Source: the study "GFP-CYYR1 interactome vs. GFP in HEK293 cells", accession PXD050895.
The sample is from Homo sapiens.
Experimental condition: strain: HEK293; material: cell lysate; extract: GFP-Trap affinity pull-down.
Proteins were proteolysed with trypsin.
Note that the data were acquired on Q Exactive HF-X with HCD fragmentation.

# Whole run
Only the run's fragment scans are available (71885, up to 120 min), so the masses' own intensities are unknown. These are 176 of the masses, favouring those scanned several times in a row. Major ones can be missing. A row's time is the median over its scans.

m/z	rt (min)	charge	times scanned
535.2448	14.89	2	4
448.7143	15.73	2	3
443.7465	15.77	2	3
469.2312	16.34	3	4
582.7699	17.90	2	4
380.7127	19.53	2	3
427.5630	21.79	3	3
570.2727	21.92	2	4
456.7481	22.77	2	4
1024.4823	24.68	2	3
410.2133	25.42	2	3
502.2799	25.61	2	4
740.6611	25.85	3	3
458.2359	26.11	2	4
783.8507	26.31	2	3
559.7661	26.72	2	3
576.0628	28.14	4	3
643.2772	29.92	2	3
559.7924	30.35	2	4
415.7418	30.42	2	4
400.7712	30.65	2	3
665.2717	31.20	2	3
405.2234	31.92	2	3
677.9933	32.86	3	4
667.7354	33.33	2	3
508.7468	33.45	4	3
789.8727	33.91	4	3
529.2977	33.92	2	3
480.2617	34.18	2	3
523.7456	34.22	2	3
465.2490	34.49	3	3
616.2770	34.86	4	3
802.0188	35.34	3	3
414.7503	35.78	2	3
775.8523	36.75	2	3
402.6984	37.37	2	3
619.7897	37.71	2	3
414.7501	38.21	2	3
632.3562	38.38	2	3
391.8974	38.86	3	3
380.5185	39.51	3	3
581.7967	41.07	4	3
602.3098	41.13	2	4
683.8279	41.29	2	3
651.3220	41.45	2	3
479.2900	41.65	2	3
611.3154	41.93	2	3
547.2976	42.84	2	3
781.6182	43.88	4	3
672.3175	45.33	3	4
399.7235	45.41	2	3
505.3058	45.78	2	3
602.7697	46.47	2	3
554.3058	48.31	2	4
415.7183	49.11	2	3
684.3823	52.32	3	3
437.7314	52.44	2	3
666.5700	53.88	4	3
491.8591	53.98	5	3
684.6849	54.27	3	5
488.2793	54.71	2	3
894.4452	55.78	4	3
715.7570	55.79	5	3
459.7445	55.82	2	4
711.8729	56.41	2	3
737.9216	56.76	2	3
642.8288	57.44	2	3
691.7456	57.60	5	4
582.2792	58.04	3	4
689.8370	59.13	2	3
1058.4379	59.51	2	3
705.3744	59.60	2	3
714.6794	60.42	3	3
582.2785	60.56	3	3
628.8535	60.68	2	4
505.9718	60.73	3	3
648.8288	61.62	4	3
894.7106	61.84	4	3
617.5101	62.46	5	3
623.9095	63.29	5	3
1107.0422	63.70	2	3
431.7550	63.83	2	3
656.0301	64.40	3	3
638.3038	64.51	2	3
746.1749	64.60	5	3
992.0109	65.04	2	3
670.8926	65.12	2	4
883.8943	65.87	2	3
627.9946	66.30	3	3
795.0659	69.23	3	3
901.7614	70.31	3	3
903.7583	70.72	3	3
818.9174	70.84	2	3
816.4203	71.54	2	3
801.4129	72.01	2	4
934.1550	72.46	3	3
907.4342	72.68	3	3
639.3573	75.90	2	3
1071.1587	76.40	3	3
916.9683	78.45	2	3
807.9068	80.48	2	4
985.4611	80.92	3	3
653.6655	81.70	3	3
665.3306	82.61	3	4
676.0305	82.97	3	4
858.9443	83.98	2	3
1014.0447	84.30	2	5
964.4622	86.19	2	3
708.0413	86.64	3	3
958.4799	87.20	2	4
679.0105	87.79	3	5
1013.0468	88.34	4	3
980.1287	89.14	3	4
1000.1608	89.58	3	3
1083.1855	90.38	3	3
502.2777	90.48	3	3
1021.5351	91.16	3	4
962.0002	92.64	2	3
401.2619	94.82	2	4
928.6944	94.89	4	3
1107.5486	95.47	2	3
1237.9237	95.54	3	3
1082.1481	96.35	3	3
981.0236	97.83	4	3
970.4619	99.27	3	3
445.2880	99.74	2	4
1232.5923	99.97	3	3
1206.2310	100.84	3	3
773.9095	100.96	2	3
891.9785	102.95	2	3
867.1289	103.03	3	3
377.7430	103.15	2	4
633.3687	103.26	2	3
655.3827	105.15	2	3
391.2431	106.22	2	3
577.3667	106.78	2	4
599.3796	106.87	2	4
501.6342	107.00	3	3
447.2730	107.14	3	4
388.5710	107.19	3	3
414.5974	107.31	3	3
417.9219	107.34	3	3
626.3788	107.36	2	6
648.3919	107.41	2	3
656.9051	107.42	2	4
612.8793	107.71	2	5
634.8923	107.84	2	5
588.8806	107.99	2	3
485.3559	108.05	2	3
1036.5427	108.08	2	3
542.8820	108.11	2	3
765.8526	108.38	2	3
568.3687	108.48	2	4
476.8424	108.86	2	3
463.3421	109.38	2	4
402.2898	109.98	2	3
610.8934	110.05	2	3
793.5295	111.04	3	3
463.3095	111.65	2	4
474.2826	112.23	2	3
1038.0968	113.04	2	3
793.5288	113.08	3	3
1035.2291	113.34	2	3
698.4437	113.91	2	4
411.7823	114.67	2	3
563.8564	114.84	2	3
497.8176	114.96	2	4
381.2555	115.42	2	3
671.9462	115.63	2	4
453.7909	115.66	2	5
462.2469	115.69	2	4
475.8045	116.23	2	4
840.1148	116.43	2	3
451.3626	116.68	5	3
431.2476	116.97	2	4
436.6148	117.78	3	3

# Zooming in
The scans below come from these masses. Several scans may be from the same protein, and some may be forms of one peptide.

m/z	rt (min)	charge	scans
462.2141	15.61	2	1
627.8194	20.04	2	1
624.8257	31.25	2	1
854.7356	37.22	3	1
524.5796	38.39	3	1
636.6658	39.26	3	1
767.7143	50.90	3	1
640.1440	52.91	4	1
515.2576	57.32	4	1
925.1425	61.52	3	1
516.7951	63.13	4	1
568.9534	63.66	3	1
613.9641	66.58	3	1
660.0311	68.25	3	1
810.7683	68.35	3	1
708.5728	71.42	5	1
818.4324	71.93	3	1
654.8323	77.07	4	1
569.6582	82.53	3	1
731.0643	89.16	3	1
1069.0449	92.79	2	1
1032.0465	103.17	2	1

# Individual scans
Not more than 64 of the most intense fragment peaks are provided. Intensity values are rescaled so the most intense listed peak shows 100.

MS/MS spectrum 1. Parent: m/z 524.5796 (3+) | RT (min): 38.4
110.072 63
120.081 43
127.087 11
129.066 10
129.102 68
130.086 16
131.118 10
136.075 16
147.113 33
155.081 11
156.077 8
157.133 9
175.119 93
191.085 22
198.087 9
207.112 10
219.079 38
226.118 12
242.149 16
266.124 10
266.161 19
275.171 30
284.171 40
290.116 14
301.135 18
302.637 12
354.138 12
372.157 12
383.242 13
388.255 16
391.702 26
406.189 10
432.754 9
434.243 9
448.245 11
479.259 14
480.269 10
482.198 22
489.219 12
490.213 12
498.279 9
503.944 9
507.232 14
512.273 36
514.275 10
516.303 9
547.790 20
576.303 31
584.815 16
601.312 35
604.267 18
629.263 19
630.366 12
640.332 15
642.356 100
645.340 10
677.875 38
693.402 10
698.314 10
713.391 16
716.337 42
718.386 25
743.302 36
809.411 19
Interpreted peaks: 147.113 is y1 +K, 284.171 is y2 +H, 383.242 is y3 +V, 514.275 is y4 +M, 601.312 is y5 +S, 716.337 is y6 +D, 354.138 is b3 +SEH, 482.198 is b4 +Q, 629.263 is b5 +F, 743.302 is b6 +N, 372.157 is b6++, 129.102 is y1-H2O, 130.086 is y1-NH3, 266.161 is y2-H2O, 110.072 is H immonium, 120.081 is F immonium
Suggested sequence: SEHQFNIDSMVHK (secure)
From: Protein arginine N-methyltransferase 3 (PRMT3, O60678)

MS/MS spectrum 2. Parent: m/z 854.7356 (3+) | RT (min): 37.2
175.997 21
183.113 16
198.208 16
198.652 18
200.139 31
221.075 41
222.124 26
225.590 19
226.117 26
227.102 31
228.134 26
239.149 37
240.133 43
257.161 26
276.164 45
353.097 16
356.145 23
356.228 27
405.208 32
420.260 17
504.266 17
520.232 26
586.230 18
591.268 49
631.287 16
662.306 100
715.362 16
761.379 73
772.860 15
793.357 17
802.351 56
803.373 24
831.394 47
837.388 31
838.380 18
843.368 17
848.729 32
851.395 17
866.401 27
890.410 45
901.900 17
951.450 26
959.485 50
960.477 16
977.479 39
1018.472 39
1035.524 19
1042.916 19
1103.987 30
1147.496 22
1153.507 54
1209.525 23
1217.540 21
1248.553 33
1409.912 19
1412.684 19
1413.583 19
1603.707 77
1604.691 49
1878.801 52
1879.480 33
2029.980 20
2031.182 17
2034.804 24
Interpreted peaks: 276.164 is y2 +TR, 405.208 is y3 +E, 520.232 is y4 +D, 591.268 is y5 +A, 662.306 is y6 +A, 761.379 is y7 +V, 890.410 is y8 +E, 1018.472 is y9 +Q, 1147.496 is y10 +E, 1248.553 is y11 +T, 1603.707 is y14 +PEE, 802.351 is y14++, 866.401 is y15++ +K, 1103.987 is y20++, 1153.507 is y21++ +V, 1217.540 is y22++ +Q, 257.161 is b2 +KQ, 356.228 is b3 +V, 631.287 is b6 +CGD, 831.394 is b8 +SI, 959.485 is b9 +K, 772.860 is b14++, 793.357 is y14-H2O++, 239.149 is b2-H2O, 240.133 is b2-NH3, 977.479 is b18-H2O++, 848.729 is prec-H2O+++, 200.139 is int QV-CO, 227.102 is int PE, 228.134 is int QV, 356.145 is int PEE, 586.230 is int PEETE
Suggested sequence: KQVCGDSIKPEETEQEVAADETR (secure)
From: Target of EGR1 protein 1 (TOE1, Q96GM8)

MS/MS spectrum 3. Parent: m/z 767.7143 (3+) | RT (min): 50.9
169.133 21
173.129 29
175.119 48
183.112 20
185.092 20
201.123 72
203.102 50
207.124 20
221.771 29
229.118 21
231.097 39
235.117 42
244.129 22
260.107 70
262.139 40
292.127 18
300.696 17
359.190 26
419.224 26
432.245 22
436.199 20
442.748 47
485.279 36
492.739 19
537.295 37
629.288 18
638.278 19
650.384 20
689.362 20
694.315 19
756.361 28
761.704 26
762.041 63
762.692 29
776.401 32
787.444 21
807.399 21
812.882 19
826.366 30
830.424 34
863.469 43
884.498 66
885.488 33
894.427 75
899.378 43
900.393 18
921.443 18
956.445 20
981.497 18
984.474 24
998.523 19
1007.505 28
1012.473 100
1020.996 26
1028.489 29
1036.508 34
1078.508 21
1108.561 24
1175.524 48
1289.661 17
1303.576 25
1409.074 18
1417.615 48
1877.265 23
Interpreted peaks: 262.139 is y2 +DK, 537.295 is y4 +FK, 650.384 is y5 +I, 787.444 is y6 +H, 884.498 is y7 +P, 442.748 is y7++, 998.523 is y8 +N, 1289.661 is y10 +YQ, 231.097 is b2 +TE, 899.378 is b7, 1012.473 is b8 +I, 1175.524 is b9 +Y, 1303.576 is b10 +Q, 1417.615 is b11 +N, 826.366 is b13++ +PH, 956.445 is b15++ +IF, 244.129 is y2-H2O, 981.497 is y8-NH3, 1108.561 is y9-H2O, 203.102 is a2, 984.474 is a8, 761.704 is prec-H2O+++, 762.041 is prec-NH3+++
Suggested sequence: TESYRDFIYQNPHIFKDK (secure)
From: Protein arginine N-methyltransferase 3 (PRMT3, O60678)
Likely co-fragmented peptide: MQTDKPFDQTTISLQM(ox)GTNK (3+, m/z 767.37): 419.224 is y4, 694.315 is y6, 807.399 is y7, 894.427 is y8, 1007.505 is y9

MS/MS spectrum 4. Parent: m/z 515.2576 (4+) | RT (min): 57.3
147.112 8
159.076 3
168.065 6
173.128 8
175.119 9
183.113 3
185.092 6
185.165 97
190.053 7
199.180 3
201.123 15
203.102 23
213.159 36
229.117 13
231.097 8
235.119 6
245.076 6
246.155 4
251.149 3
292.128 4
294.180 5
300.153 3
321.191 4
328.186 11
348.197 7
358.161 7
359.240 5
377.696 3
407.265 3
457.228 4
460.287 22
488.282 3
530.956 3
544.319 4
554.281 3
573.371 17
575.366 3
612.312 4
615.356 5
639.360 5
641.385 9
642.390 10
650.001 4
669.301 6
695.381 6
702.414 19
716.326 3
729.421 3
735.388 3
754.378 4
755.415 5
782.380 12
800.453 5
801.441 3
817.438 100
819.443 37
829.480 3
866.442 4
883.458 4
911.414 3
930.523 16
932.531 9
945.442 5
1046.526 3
Relative to scan 3, this peptide measures about 243.12 Da lighter. The peaks in common include scan 3's b2. Shifted by that mass, divided by the ion's charge: scan 3's y4 to 294.180 (y2 here), y5 to 407.265 (y3 here), y6 to 544.319 (y4 here), y7 to 641.385 (y5 here), y7++ to 321.191 (y5++ here).
Interpreted peaks: 147.112 is y1 +K, 294.180 is y2 +F, 407.265 is y3 +I, 544.319 is y4 +H, 641.385 is y5 +P, 321.191 is y5++, 755.415 is y6 +N, 1046.526 is y8 +YQ, 231.097 is b2 +TE, 866.442 is y7-NH3, 203.102 is a2
Suggested sequence: TESYRDFIYQNPHIFK (probable)
From: Protein arginine N-methyltransferase 3 (PRMT3, O60678)
Likely co-fragmented peptide: VLDELTLAR (2+, m/z 515.30): 175.119 is y1, 213.159 is b2, 246.155 is y2, 328.186 is b3, 359.240 is y3, 457.228 is b4, 460.287 is y4, 573.371 is y5, 702.414 is y6, 817.438 is y7, 930.523 is y8

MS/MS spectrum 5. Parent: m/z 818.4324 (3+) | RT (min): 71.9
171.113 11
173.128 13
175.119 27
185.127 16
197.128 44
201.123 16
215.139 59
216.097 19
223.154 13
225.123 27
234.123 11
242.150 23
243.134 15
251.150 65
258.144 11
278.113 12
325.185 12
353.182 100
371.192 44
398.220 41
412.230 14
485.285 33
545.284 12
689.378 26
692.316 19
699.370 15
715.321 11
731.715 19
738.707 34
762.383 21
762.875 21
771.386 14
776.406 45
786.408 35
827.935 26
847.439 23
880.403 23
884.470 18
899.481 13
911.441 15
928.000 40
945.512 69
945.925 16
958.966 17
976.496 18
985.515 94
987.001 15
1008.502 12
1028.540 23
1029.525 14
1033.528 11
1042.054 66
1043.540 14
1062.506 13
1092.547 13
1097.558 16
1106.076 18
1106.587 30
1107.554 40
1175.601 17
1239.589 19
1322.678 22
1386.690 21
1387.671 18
Interpreted peaks: 412.230 is y3 +HQK, 699.370 is y6 +SSL, 786.408 is y7 +S, 899.481 is y8 +L, 1028.540 is y9 +E, 771.386 is y13++, 827.935 is y14++ +L, 884.470 is y15++ +L, 928.000 is y16++ +S, 985.515 is y17++ +D, 1042.054 is y18++ +I, 1106.076 is y19++ +Q, 243.134 is b2 +EL, 371.192 is b3 +Q, 258.144 is y2-NH3, 762.383 is y13-H2O++, 762.875 is y13-NH3++, 976.496 is y17-H2O++, 1033.528 is y18-NH3++, 1097.558 is y19-NH3++, 225.123 is b2-H2O, 353.182 is b3-H2O, 215.139 is a2, 173.128 is int SL-CO, 201.123 is int SL, 223.154 is int LH-CO, 242.150 is int LQ, 251.150 is int LH, 1106.587 is y19++ isotope
Suggested sequence: ELQIDSLLQQEKELSSSLHQK (secure)
From: Hyaluronan mediated motility receptor (HMMR, O75330)

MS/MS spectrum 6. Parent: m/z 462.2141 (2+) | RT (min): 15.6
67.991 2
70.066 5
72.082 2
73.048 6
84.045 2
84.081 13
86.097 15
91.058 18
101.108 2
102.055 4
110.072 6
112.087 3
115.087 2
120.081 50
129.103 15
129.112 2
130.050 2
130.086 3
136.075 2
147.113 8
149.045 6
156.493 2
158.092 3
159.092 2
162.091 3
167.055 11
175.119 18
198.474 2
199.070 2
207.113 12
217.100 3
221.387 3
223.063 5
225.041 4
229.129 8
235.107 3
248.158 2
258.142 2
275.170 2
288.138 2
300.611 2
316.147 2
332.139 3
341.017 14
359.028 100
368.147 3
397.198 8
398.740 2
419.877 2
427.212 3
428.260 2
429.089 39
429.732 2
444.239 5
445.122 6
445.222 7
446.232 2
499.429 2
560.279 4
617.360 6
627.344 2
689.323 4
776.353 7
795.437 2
Interpreted peaks: 147.113 is y1 +K, 275.170 is y2 +Q, 446.232 is y4 +GN, 560.279 is y5 +N, 689.323 is y6 +E, 776.353 is y7 +S, 235.107 is b2 +FS, 129.103 is y1-H2O, 130.086 is y1-NH3, 258.142 is y2-NH3, 217.100 is b2-H2O, 207.113 is a2, 84.045 is E-H2O immonium, 84.081 is K-NH3 immonium, 101.108 is K immonium, 102.055 is E immonium, 120.081 is F immonium
Suggested sequence: FSENGNQK (secure)
From: Hyaluronan mediated motility receptor (HMMR, O75330)

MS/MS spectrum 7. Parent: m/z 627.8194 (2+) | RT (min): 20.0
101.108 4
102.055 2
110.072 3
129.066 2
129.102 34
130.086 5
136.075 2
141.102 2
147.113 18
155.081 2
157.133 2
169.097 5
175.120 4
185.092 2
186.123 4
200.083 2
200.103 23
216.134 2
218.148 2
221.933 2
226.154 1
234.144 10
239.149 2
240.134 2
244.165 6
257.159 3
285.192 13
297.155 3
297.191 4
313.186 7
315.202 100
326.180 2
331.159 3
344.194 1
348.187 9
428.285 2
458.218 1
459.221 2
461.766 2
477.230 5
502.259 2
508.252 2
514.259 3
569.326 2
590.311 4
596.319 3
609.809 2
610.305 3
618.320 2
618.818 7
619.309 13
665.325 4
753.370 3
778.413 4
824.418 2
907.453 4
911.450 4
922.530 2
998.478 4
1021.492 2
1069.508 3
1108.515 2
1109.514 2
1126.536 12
Interpreted peaks: 147.113 is y1 +K, 234.144 is y2 +S, 348.187 is y3 +N, 477.230 is y4 +E, 590.311 is y5 +L, 753.370 is y6 +Y, 824.418 is y7 +A, 911.450 is y8 +S, 998.478 is y9 +S, 1069.508 is y10 +A, 1126.536 is y11 +G, 186.123 is b2 +KG, 257.159 is b3 +A, 344.194 is b4 +S, 502.259 is b6 +SA, 665.325 is b7 +Y, 778.413 is b8 +L, 907.453 is b9 +E, 1021.492 is b10 +N, 1108.515 is b11 +S, 129.102 is y1-H2O, 130.086 is y1-NH3, 216.134 is y2-H2O, 331.159 is y3-NH3, 459.221 is y4-H2O, 1109.514 is y11-NH3, 169.097 is b2-NH3, 239.149 is b3-H2O, 240.134 is b3-NH3, 326.180 is b4-H2O, 101.108 is a1, 618.818 is prec-H2O++, 619.309 is prec-NH3++, 102.055 is E immonium, 136.075 is Y immonium
Suggested sequence: KGASSAYLENSK (secure)
From: Ubiquitin-protein ligase E3A (UBE3A, Q05086)

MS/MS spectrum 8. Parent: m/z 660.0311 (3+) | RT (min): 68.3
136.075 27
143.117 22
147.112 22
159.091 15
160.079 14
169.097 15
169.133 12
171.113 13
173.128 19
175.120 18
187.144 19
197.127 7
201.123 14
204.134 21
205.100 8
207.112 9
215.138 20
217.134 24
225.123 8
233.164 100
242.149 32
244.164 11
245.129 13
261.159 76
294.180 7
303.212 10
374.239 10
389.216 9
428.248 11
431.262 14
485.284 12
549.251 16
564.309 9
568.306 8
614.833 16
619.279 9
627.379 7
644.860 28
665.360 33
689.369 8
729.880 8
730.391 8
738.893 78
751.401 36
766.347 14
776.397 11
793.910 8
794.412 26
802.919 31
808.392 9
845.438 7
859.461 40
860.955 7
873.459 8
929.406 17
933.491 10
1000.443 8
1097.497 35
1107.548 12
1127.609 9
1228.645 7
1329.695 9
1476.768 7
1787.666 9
Interpreted peaks: 147.112 is y1 +K, 204.134 is y2 +G, 431.262 is y5 +GGL, 627.379 is y7 +PV, 1127.609 is y12, 564.309 is y12++, 1228.645 is y13 +T, 614.833 is y13++, 1329.695 is y14 +T, 665.360 is y14++, 1476.768 is y15 +F, 738.893 is y15++, 859.461 is y17++ +LQ, 261.159 is b2 +LF, 374.239 is b3 +L, 802.919 is b15++, 729.880 is y15-H2O++, 793.910 is b15-H2O++, 794.412 is b15-NH3++, 233.164 is a2, 143.117 is int GL-CO, 169.097 is int AP, 169.133 is int PV-CO, 171.113 is int GL, 197.127 is int PV, 242.149 is int LQ, 389.216 is int FLQ
Suggested sequence: LFLQFTTGTDRAPVGGLGK (secure)
From: Ubiquitin-protein ligase E3A (UBE3A, Q05086)

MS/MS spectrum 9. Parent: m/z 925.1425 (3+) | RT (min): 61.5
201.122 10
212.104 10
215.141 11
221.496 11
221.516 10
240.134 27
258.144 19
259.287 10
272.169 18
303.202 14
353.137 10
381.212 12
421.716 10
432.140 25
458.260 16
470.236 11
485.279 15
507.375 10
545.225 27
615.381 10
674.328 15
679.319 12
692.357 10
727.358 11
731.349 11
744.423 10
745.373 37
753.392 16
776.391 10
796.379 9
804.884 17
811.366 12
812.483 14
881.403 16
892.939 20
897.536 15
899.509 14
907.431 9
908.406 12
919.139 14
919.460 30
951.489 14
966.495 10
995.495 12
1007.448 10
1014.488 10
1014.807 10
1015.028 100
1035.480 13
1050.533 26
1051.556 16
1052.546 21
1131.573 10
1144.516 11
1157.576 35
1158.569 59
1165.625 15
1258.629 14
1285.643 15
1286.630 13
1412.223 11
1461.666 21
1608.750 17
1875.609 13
Interpreted peaks: 303.202 is y3 +GVK, 615.381 is y6 +AQL, 744.423 is y7 +E, 1461.666 is y13, 731.349 is y13++, 1608.750 is y14 +F, 804.884 is y14++, 966.495 is y17++ +PLL, 1015.028 is y18++ +P, 1050.533 is y19++ +A, 1158.569 is y21++ +SE, 1258.629 is y23++ +TV, 258.144 is b2 +KE, 458.260 is b4 +TV, 674.328 is b6 +SE, 745.373 is b7 +A, 421.716 is b8++ +P, 470.236 is b9++ +P, 1052.546 is b10 +L, 1165.625 is b11 +L, 679.319 is y12-NH3++, 796.379 is y14-NH3++, 240.134 is b2-H2O, 727.358 is b7-H2O, 919.139 is prec-H2O+++, 919.460 is prec-NH3+++, 201.122 is int TV
Suggested sequence: KETVSEAPPLLFSDEEEKEAQLGVK (secure)
From: WASH complex subunit 2A (WASHC2A, Q641Q2) (or a close relative)

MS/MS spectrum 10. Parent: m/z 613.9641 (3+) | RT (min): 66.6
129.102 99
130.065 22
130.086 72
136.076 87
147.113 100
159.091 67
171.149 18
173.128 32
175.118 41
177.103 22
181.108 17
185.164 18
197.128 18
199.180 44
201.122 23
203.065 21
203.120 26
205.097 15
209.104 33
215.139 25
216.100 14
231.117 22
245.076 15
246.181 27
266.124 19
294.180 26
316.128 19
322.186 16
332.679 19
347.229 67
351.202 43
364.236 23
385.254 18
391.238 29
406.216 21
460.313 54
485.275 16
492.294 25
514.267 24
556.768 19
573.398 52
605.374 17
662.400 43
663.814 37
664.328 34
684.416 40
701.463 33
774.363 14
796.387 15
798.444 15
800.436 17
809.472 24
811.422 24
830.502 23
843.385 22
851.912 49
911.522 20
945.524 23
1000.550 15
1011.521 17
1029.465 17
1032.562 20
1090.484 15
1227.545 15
Interpreted peaks: 147.113 is y1 +K, 294.180 is y2 +F, 351.202 is y3 +G, 514.267 is y4 +Y, 843.385 is y7 +DDV, 1029.465 is y8 +W, 851.912 is y14++, 209.104 is b2 +HA, 332.679 is b6++, 811.422 is b7 +F, 406.216 is b7++, 556.768 is b9++ +WD, 1227.545 is b10 +D, 663.814 is b11++ +V, 129.102 is y1-H2O, 130.086 is y1-NH3, 181.108 is a2, 136.076 is Y immonium, 159.091 is W immonium
Suggested sequence: HADRIAFWDDVYGFK (secure)
From: Protein arginine N-methyltransferase 3 (PRMT3, O60678)
Likely co-fragmented peptide: LLHQLGFSDEQILTVK (3+, m/z 614.34): 246.181 is y2, 347.229 is y3, 364.236 is b3, 460.313 is y4, 492.294 is b4, 573.398 is y5, 605.374 is b5, 662.400 is b6, 830.502 is y7, 945.524 is y8, 1011.521 is b9, 1032.562 is y9

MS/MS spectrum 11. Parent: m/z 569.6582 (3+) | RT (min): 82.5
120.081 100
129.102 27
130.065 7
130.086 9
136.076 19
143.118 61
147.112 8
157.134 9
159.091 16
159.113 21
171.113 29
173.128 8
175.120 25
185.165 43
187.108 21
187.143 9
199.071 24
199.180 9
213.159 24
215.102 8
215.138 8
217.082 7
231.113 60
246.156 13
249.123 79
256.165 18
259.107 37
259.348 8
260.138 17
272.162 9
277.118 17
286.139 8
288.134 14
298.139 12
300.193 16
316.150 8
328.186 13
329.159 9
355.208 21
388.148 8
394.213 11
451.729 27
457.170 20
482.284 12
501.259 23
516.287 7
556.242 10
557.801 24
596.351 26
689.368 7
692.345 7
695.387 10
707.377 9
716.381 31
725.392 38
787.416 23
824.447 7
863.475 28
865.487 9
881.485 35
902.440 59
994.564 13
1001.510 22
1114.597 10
Interpreted peaks: 147.112 is y1 +K, 355.208 is y3 +HA, 596.351 is y6 +GAI, 725.392 is y7 +E, 881.485 is y9 +GV, 994.564 is y10 +L, 171.113 is b2 +GL, 272.162 is b3 +T, 129.102 is y1-H2O, 130.086 is y1-NH3, 707.377 is y7-H2O, 863.475 is y9-H2O, 695.387 is b7-H2O, 865.487 is b9-H2O, 143.118 is a2, 256.165 is int AAL, 286.139 is int GVE, 329.159 is int WAA, 159.091 is W immonium
Suggested sequence: GLTWAALLGVEGAIHAK (secure)
From: TBC domain-containing protein kinase-like protein (TBCK, Q8TEA7)

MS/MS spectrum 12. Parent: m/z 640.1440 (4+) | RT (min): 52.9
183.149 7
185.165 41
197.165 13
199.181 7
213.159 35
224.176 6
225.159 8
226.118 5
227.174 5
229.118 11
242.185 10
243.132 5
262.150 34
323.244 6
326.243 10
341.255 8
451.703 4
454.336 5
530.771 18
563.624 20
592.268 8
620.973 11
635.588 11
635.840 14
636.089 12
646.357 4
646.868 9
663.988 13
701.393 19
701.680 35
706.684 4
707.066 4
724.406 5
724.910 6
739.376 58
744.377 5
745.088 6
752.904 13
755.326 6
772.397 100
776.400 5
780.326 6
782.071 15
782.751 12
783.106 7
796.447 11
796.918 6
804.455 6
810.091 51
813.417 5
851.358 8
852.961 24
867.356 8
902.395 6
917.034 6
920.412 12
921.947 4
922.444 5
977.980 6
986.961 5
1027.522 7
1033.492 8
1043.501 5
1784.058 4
Interpreted peaks: 701.393 is y7, 917.034 is y19++, 213.159 is b2 +VL, 326.243 is b3 +L, 185.165 is a2
Suggested sequence: VLLLTGKPKPAGVLGAVNKPLSATGR (uncertain)
From: Sister chromatid cohesion protein PDS5 homolog A (PDS5A, Q29RF7), if the peptide is right

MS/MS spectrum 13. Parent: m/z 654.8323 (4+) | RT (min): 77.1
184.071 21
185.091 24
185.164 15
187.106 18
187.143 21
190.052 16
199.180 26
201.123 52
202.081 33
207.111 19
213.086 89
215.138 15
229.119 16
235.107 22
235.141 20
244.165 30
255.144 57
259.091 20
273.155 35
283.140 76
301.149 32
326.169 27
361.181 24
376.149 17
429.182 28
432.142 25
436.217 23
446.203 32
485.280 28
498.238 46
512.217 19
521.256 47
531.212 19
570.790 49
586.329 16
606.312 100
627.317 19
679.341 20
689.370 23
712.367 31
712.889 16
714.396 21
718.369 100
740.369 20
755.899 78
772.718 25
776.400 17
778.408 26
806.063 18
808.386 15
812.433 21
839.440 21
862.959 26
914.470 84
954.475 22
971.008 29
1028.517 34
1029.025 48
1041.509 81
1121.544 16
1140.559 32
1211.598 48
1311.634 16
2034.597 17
Interpreted peaks: 361.181 is y3 +ADR, 498.238 is y4 +H, 740.369 is y6 +NK, 839.440 is y7 +V, 954.475 is y8 +D, 1041.509 is y9 +S, 521.256 is y9++, 1140.559 is y10 +V, 570.790 is y10++, 1211.598 is y11 +A, 606.312 is y11++, 755.899 is y14++ +SLV, 812.433 is y15++ +I, 862.959 is y16++ +T, 914.470 is y17++ +C, 971.008 is y18++ +I, 1028.517 is y19++ +D, 718.369 is y20+++ +P, 772.718 is y21+++ +Y, 202.081 is b3 +GGS, 301.149 is b4 +V, 776.400 is b23+++, 184.071 is b3-H2O, 283.140 is b4-H2O, 446.203 is b5-H2O, 273.155 is a4, 185.091 is int PD-CO, 187.106 is int SV, 187.143 is int TI-CO, 201.123 is int IS, 213.086 is int PD, 215.138 is int TI, 229.119 is int DI, 326.169 is int PDI, 376.149 is int YPD, 1029.025 is y19++ isotope
Suggested sequence: GGSVYPDICTISLVAVSDVNKHADR (secure)
From: Protein arginine N-methyltransferase 3 (PRMT3, O60678)

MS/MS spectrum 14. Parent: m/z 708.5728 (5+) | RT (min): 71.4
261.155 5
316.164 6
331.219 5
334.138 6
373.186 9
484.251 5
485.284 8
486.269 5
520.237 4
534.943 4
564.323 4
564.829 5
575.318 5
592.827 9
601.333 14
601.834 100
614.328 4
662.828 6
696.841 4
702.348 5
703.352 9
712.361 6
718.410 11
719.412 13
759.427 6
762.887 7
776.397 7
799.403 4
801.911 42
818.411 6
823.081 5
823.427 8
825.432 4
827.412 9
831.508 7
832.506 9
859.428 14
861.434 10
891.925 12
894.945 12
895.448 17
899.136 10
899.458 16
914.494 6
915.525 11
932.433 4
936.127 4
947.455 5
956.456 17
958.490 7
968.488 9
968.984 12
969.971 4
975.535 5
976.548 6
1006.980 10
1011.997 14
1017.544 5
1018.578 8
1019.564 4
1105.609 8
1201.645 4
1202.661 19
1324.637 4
Interpreted peaks: 261.155 is y2 +NK, 958.490 is y9, 818.411 is y15++, 799.403 is y21+++, 823.081 is y22+++ +A, 861.434 is y23+++ +D, 899.136 is y24+++ +L
Suggested sequence: TKPFQLQLDAFEVEKQALLNEHGAAQEQLNK with an M+1 precursor (uncertain)
From: Hyaluronan mediated motility receptor (HMMR, O75330), if the peptide is right

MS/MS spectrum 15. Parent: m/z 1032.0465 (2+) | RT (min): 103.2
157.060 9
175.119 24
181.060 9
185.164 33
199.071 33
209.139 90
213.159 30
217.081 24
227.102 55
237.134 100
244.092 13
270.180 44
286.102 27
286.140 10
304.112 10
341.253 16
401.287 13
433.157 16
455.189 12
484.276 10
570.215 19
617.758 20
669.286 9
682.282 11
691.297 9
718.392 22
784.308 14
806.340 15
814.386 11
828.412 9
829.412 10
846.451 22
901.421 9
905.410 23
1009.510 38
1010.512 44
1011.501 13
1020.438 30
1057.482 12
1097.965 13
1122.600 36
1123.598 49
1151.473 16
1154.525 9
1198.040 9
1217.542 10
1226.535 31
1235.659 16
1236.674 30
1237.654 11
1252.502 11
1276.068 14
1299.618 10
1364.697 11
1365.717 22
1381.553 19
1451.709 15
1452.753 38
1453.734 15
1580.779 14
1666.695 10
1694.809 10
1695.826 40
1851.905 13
Interpreted peaks: 175.119 is y1 +R, 401.287 is y3 +II, 718.392 is y6 +AMD, 846.451 is y7 +Q, 1009.510 is y8 +Y, 1122.600 is y9 +L, 213.159 is b2 +VL, 270.180 is b3 +G, 484.276 is b5 +VD, 828.412 is b8 +QSE, 829.412 is y7-NH3, 185.164 is a2, 1010.512 is y8 isotope, 1123.598 is y9 isotope
Suggested sequence: VLGVDQSEILYQAMDIIR (secure)
From: Protein arginine N-methyltransferase 3 (PRMT3, O60678)

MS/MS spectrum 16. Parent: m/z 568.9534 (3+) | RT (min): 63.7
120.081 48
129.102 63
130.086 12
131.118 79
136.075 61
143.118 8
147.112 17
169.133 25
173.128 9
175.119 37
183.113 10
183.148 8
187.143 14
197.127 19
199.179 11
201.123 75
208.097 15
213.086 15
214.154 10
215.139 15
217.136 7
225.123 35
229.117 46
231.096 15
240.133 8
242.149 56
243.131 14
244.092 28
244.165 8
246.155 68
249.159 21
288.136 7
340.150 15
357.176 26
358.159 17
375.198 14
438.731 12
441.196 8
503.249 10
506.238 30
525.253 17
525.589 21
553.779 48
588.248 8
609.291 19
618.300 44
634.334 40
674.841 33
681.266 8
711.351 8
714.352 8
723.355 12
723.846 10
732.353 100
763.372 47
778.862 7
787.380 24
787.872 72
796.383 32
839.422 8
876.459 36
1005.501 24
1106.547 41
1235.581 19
Interpreted peaks: 175.119 is y1 +R, 246.155 is y2 +A, 375.198 is y3 +E, 506.238 is y4 +M, 634.334 is y5 +K, 763.372 is y6 +E, 876.459 is y7 +L, 438.731 is y7++, 1005.501 is y8 +E, 503.249 is y8++, 1106.547 is y9 +T, 553.779 is y9++, 1235.581 is y10 +E, 618.300 is y10++, 674.841 is y11++ +L, 732.353 is y12++ +D, 796.383 is y13++ +Q, 242.149 is b2 +IQ, 357.176 is b3 +D, 609.291 is y10-H2O++, 723.355 is y12-H2O++, 723.846 is y12-NH3++, 787.380 is y13-H2O++, 787.872 is y13-NH3++, 225.123 is b2-NH3, 340.150 is b3-NH3, 214.154 is a2, 201.123 is int DL-CO, 213.086 is int ET-H2O, 229.117 is int DL, 231.096 is int ET, 244.092 is int QD, 358.159 is int DLE
Suggested sequence: IQDLETELEKMEAR (secure)
From: Hyaluronan mediated motility receptor (HMMR, O75330)

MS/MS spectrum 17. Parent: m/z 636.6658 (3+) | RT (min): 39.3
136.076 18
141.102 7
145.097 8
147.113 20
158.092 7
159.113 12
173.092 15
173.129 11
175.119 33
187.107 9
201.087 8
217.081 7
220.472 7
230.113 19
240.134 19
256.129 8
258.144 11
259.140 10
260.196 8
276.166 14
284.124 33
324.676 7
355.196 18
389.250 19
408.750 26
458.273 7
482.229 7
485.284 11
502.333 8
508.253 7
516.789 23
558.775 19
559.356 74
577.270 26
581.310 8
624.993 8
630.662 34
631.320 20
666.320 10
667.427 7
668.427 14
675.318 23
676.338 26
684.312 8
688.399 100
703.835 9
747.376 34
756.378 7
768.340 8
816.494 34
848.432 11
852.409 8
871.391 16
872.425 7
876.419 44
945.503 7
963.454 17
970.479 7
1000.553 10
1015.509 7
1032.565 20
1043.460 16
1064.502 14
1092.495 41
Interpreted peaks: 175.119 is y1 +R, 276.166 is y2 +T, 389.250 is y3 +L, 502.333 is y4 +L, 559.356 is y5 +G, 688.399 is y6 +E, 816.494 is y7 +K, 408.750 is y7++, 1032.565 is y9 +SE, 516.789 is y9++, 581.310 is y10++ +E, 577.270 is b5, 676.338 is b6 +V, 747.376 is b7 +A, 876.419 is b8 +E, 963.454 is b9 +S, 482.229 is b9++, 1092.495 is b10 +E, 675.318 is b12++ +KE, 703.835 is b13++ +G, 158.092 is y1-NH3, 259.140 is y2-NH3, 666.320 is b12-H2O++, 1064.502 is a10, 630.662 is prec-H2O+++, 173.092 is int AE-CO, 201.087 is int AE, 217.081 is int TD, 240.134 is int EK-H2O, 258.144 is int EK
Suggested sequence: FGRTDVAESEKEGLLTR (secure)
From: WASH complex subunit 2A (WASHC2A, Q641Q2) (or a close relative)

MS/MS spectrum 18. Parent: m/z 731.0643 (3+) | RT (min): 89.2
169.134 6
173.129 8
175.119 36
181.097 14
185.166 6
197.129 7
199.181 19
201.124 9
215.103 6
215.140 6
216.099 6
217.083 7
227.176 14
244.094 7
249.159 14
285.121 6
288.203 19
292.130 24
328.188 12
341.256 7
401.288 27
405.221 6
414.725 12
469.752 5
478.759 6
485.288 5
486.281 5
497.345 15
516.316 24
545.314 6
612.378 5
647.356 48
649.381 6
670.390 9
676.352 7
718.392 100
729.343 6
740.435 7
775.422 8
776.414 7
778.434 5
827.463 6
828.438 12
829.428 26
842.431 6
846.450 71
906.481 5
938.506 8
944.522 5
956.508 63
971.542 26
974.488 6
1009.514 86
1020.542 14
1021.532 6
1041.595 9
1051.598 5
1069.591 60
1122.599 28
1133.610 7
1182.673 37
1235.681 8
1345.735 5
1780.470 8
Against scan 15, this peptide measures about 128.09 Da heavier. Shared peaks include that scan's y1, y3, y6, y7, y8 and y9. Moved by the same mass: scan 15's b2 to 341.256 (b3 here), b5 to 612.378 (b6 here), b8 to 956.508 (b9 here).
Interpreted peaks: 175.119 is y1 +R, 288.203 is y2 +I, 401.288 is y3 +I, 516.316 is y4 +D, 647.356 is y5 +M, 718.392 is y6 +A, 846.450 is y7 +Q, 1009.514 is y8 +Y, 1122.599 is y9 +L, 1235.681 is y10 +I, 341.256 is b3 +KVL, 497.345 is b5 +GV, 612.378 is b6 +D, 740.435 is b7 +Q, 827.463 is b8 +S, 956.508 is b9 +E, 478.759 is b9++, 1069.591 is b10 +I, 1182.673 is b11 +L, 1345.735 is b12 +Y, 828.438 is y7-H2O, 829.428 is y7-NH3, 414.725 is y7-H2O++, 469.752 is b9-H2O++, 1041.595 is a10, 199.181 is int IL-CO, 215.103 is int VD, 216.099 is int QS, 217.083 is int SE, 227.176 is int IL, 244.094 is int DQ, 292.130 is int YQ
Suggested sequence: KVLGVDQSEILYQAMDIIR (secure)
From: Protein arginine N-methyltransferase 3 (PRMT3, O60678)

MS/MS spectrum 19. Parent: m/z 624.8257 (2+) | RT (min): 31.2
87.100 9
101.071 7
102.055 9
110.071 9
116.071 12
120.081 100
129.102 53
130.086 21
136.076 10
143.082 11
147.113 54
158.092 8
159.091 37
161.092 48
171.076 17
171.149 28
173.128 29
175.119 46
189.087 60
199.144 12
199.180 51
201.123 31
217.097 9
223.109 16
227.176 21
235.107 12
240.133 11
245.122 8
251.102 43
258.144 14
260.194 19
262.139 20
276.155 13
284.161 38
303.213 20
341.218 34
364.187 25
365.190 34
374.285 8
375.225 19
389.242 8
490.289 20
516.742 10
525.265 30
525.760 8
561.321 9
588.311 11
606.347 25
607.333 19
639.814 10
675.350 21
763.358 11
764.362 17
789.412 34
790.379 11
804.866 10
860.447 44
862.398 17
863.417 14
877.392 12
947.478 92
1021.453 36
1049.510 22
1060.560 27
Interpreted peaks: 147.113 is y1 +K, 276.155 is y2 +E, 389.242 is y3 +L, 490.289 is y4 +T, 561.321 is y5 +A, 789.412 is y7 +NN, 860.447 is y8 +A, 947.478 is y9 +S, 1060.560 is y10 +L, 189.087 is b2 +TS, 129.102 is y1-H2O, 130.086 is y1-NH3, 258.144 is y2-H2O, 171.076 is b2-H2O, 284.161 is b3-H2O, 161.092 is a2, 102.055 is E immonium
Suggested sequence: TSLSANNATLEK (secure)
From: Hyaluronan mediated motility receptor (HMMR, O75330)

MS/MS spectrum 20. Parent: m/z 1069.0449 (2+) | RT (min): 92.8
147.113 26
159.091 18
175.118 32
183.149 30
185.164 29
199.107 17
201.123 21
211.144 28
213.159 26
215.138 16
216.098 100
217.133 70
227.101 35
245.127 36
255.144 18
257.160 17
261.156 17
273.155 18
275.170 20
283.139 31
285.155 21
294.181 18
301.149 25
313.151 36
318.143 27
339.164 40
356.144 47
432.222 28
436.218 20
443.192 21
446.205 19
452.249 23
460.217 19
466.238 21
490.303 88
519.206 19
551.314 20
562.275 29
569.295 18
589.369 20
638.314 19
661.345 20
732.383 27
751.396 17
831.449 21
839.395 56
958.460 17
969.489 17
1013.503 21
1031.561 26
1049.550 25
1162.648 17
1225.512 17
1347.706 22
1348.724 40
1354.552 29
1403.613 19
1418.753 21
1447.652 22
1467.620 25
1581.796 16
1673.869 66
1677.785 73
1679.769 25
Compared with scan 13, the neutral mass is about 479.22 Da lighter. The peaks in common include that scan's b4. Moved by the same mass: scan 13's y9 to 562.275 (y5 here), y10 to 661.345 (y6 here), y11 to 732.383 (y7 here).
Interpreted peaks: 147.113 is y1 +K, 261.156 is y2 +N, 562.275 is y5 +SDV, 661.345 is y6 +V, 732.383 is y7 +A, 831.449 is y8 +V, 1031.561 is y10 +SL, 1348.724 is y13 +CTI, 1673.869 is y16 +PDI, 301.149 is b4, 283.139 is b4-H2O, 446.205 is b5-H2O, 273.155 is a4
Suggested sequence: GGSVYPDICTISLVAVSDVNK (secure)
From: Protein arginine N-methyltransferase 3 (PRMT3, O60678)

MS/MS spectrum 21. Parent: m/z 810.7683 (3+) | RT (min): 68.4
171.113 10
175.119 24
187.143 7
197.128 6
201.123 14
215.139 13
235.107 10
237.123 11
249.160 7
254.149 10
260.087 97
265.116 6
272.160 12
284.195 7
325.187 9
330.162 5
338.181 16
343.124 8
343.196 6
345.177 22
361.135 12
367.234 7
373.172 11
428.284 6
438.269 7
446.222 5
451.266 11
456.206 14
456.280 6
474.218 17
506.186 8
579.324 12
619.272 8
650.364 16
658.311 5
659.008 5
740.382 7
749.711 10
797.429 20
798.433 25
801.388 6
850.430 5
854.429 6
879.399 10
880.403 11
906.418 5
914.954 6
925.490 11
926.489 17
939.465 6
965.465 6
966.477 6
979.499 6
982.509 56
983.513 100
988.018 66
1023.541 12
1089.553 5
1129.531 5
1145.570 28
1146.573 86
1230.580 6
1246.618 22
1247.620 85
Interpreted peaks: 854.429 is y15++, 988.018 is y18++ +PGL, 1023.541 is y19++ +A, 171.113 is b2 +GL, 272.160 is b3 +T, 456.280 is b5 +LA, 979.499 is y18-NH3++, 254.149 is b3-H2O, 367.234 is b4-H2O, 438.269 is b5-H2O, 428.284 is a5
Suggested sequence: GLTLAPGLSPARPLFGSDFEKEK (uncertain)
From: Interferon regulatory factor 2-binding protein 1 (IRF2BP1, Q8IU81), if the peptide is right

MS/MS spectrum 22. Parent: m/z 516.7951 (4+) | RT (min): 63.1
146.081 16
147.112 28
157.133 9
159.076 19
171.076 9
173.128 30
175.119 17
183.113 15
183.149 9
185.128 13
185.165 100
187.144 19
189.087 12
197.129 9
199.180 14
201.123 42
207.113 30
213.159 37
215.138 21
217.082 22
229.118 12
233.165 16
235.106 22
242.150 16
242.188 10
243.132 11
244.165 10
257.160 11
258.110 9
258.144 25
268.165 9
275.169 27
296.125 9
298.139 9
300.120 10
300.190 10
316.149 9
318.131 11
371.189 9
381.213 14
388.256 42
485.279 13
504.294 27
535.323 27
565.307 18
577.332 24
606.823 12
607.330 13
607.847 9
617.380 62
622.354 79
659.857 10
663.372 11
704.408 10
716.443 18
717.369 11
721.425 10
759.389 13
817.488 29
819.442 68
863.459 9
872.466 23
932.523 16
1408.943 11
Interpreted peaks: 147.112 is y1 +K, 275.169 is y2 +Q, 388.256 is y3 +L, 535.323 is y4 +F, 268.165 is y4++, 622.354 is y5 +S, 721.425 is y6 +V, 159.076 is b2 +SA, 759.389 is b7, 872.466 is b8 +I, 565.307 is b10++ +KE, 257.160 is y2-H2O, 258.144 is y2-NH3, 704.408 is y6-NH3, 371.189 is b7-H2O++, 663.372 is b12-H2O++, 244.165 is a3
Suggested sequence: SALKETEIKEITVSFLQK (secure)
From: Hyaluronan mediated motility receptor (HMMR, O75330)
Likely co-fragmented peptide: TDTVLILCR (2+, m/z 517.29): 175.119 is y1, 217.082 is b2, 318.131 is b3, 504.294 is y4, 617.380 is y5, 716.443 is y6, 817.488 is y7, 932.523 is y8

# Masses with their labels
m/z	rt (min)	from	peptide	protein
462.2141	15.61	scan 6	FSENGNQK	HMMR
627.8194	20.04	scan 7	KGASSAYLENSK	UBE3A
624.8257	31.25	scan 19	TSLSANNATLEK	HMMR
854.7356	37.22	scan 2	KQVCGDSIKPEETEQEVAADETR	TOE1
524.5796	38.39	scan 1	SEHQFNIDSMVHK	PRMT3
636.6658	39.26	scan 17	FGRTDVAESEKEGLLTR	WASHC2A (or a close relative)
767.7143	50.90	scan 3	TESYRDFIYQNPHIFKDK	PRMT3
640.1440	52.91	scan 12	VLLLTGKPKPAGVLGAVNKPLSATGR (uncertain)	PDS5A, if the peptide is right
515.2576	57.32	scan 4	TESYRDFIYQNPHIFK	PRMT3
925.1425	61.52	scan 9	KETVSEAPPLLFSDEEEKEAQLGVK	WASHC2A (or a close relative)
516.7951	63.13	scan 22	SALKETEIKEITVSFLQK	HMMR
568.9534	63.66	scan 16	IQDLETELEKMEAR	HMMR
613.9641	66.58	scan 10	HADRIAFWDDVYGFK	PRMT3
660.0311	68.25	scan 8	LFLQFTTGTDRAPVGGLGK	UBE3A
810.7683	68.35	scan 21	GLTLAPGLSPARPLFGSDFEKEK (uncertain)	IRF2BP1, if the peptide is right
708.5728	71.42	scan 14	TKPFQLQLDAFEVEKQALLNEHGAAQEQLNK with an M+1 precursor (only a guess)	HMMR, if the peptide is right
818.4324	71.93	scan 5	ELQIDSLLQQEKELSSSLHQK	HMMR
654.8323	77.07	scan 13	GGSVYPDICTISLVAVSDVNKHADR	PRMT3
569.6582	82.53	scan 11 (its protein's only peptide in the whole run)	GLTWAALLGVEGAIHAK	TBCK (rests on one peptide)
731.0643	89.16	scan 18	KVLGVDQSEILYQAMDIIR	PRMT3
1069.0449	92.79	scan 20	GGSVYPDICTISLVAVSDVNK	PRMT3
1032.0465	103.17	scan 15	VLGVDQSEILYQAMDIIR	PRMT3

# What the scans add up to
- Scans 1, 3, 4, 10, 13, 15, 18 and 20: 8 peptides of Protein arginine N-methyltransferase 3 (PRMT3, O60678). These scans cover residues 69-81, 240-257, 280-298 and 355-390 of its 531 residues.
- Scans 5, 6, 16, 19 and 22: 5 peptides of Hyaluronan mediated motility receptor (HMMR, O75330). These scans cover residues 105-118, 127-138, 154-161, 339-359 and 519-536 of its 724 residues. Scan 14 may belong here too.
- Scans 7 and 8: 2 peptides of Ubiquitin-protein ligase E3A (UBE3A, Q05086). These scans cover residues 90-101 and 804-822 of its 875 residues.
- Scans 9 and 17: 2 peptides of WASH complex subunit 2A (WASHC2A, Q641Q2). These scans cover residues 716-740 and 755-771 of its 1341 residues. Each could also come from a close relative.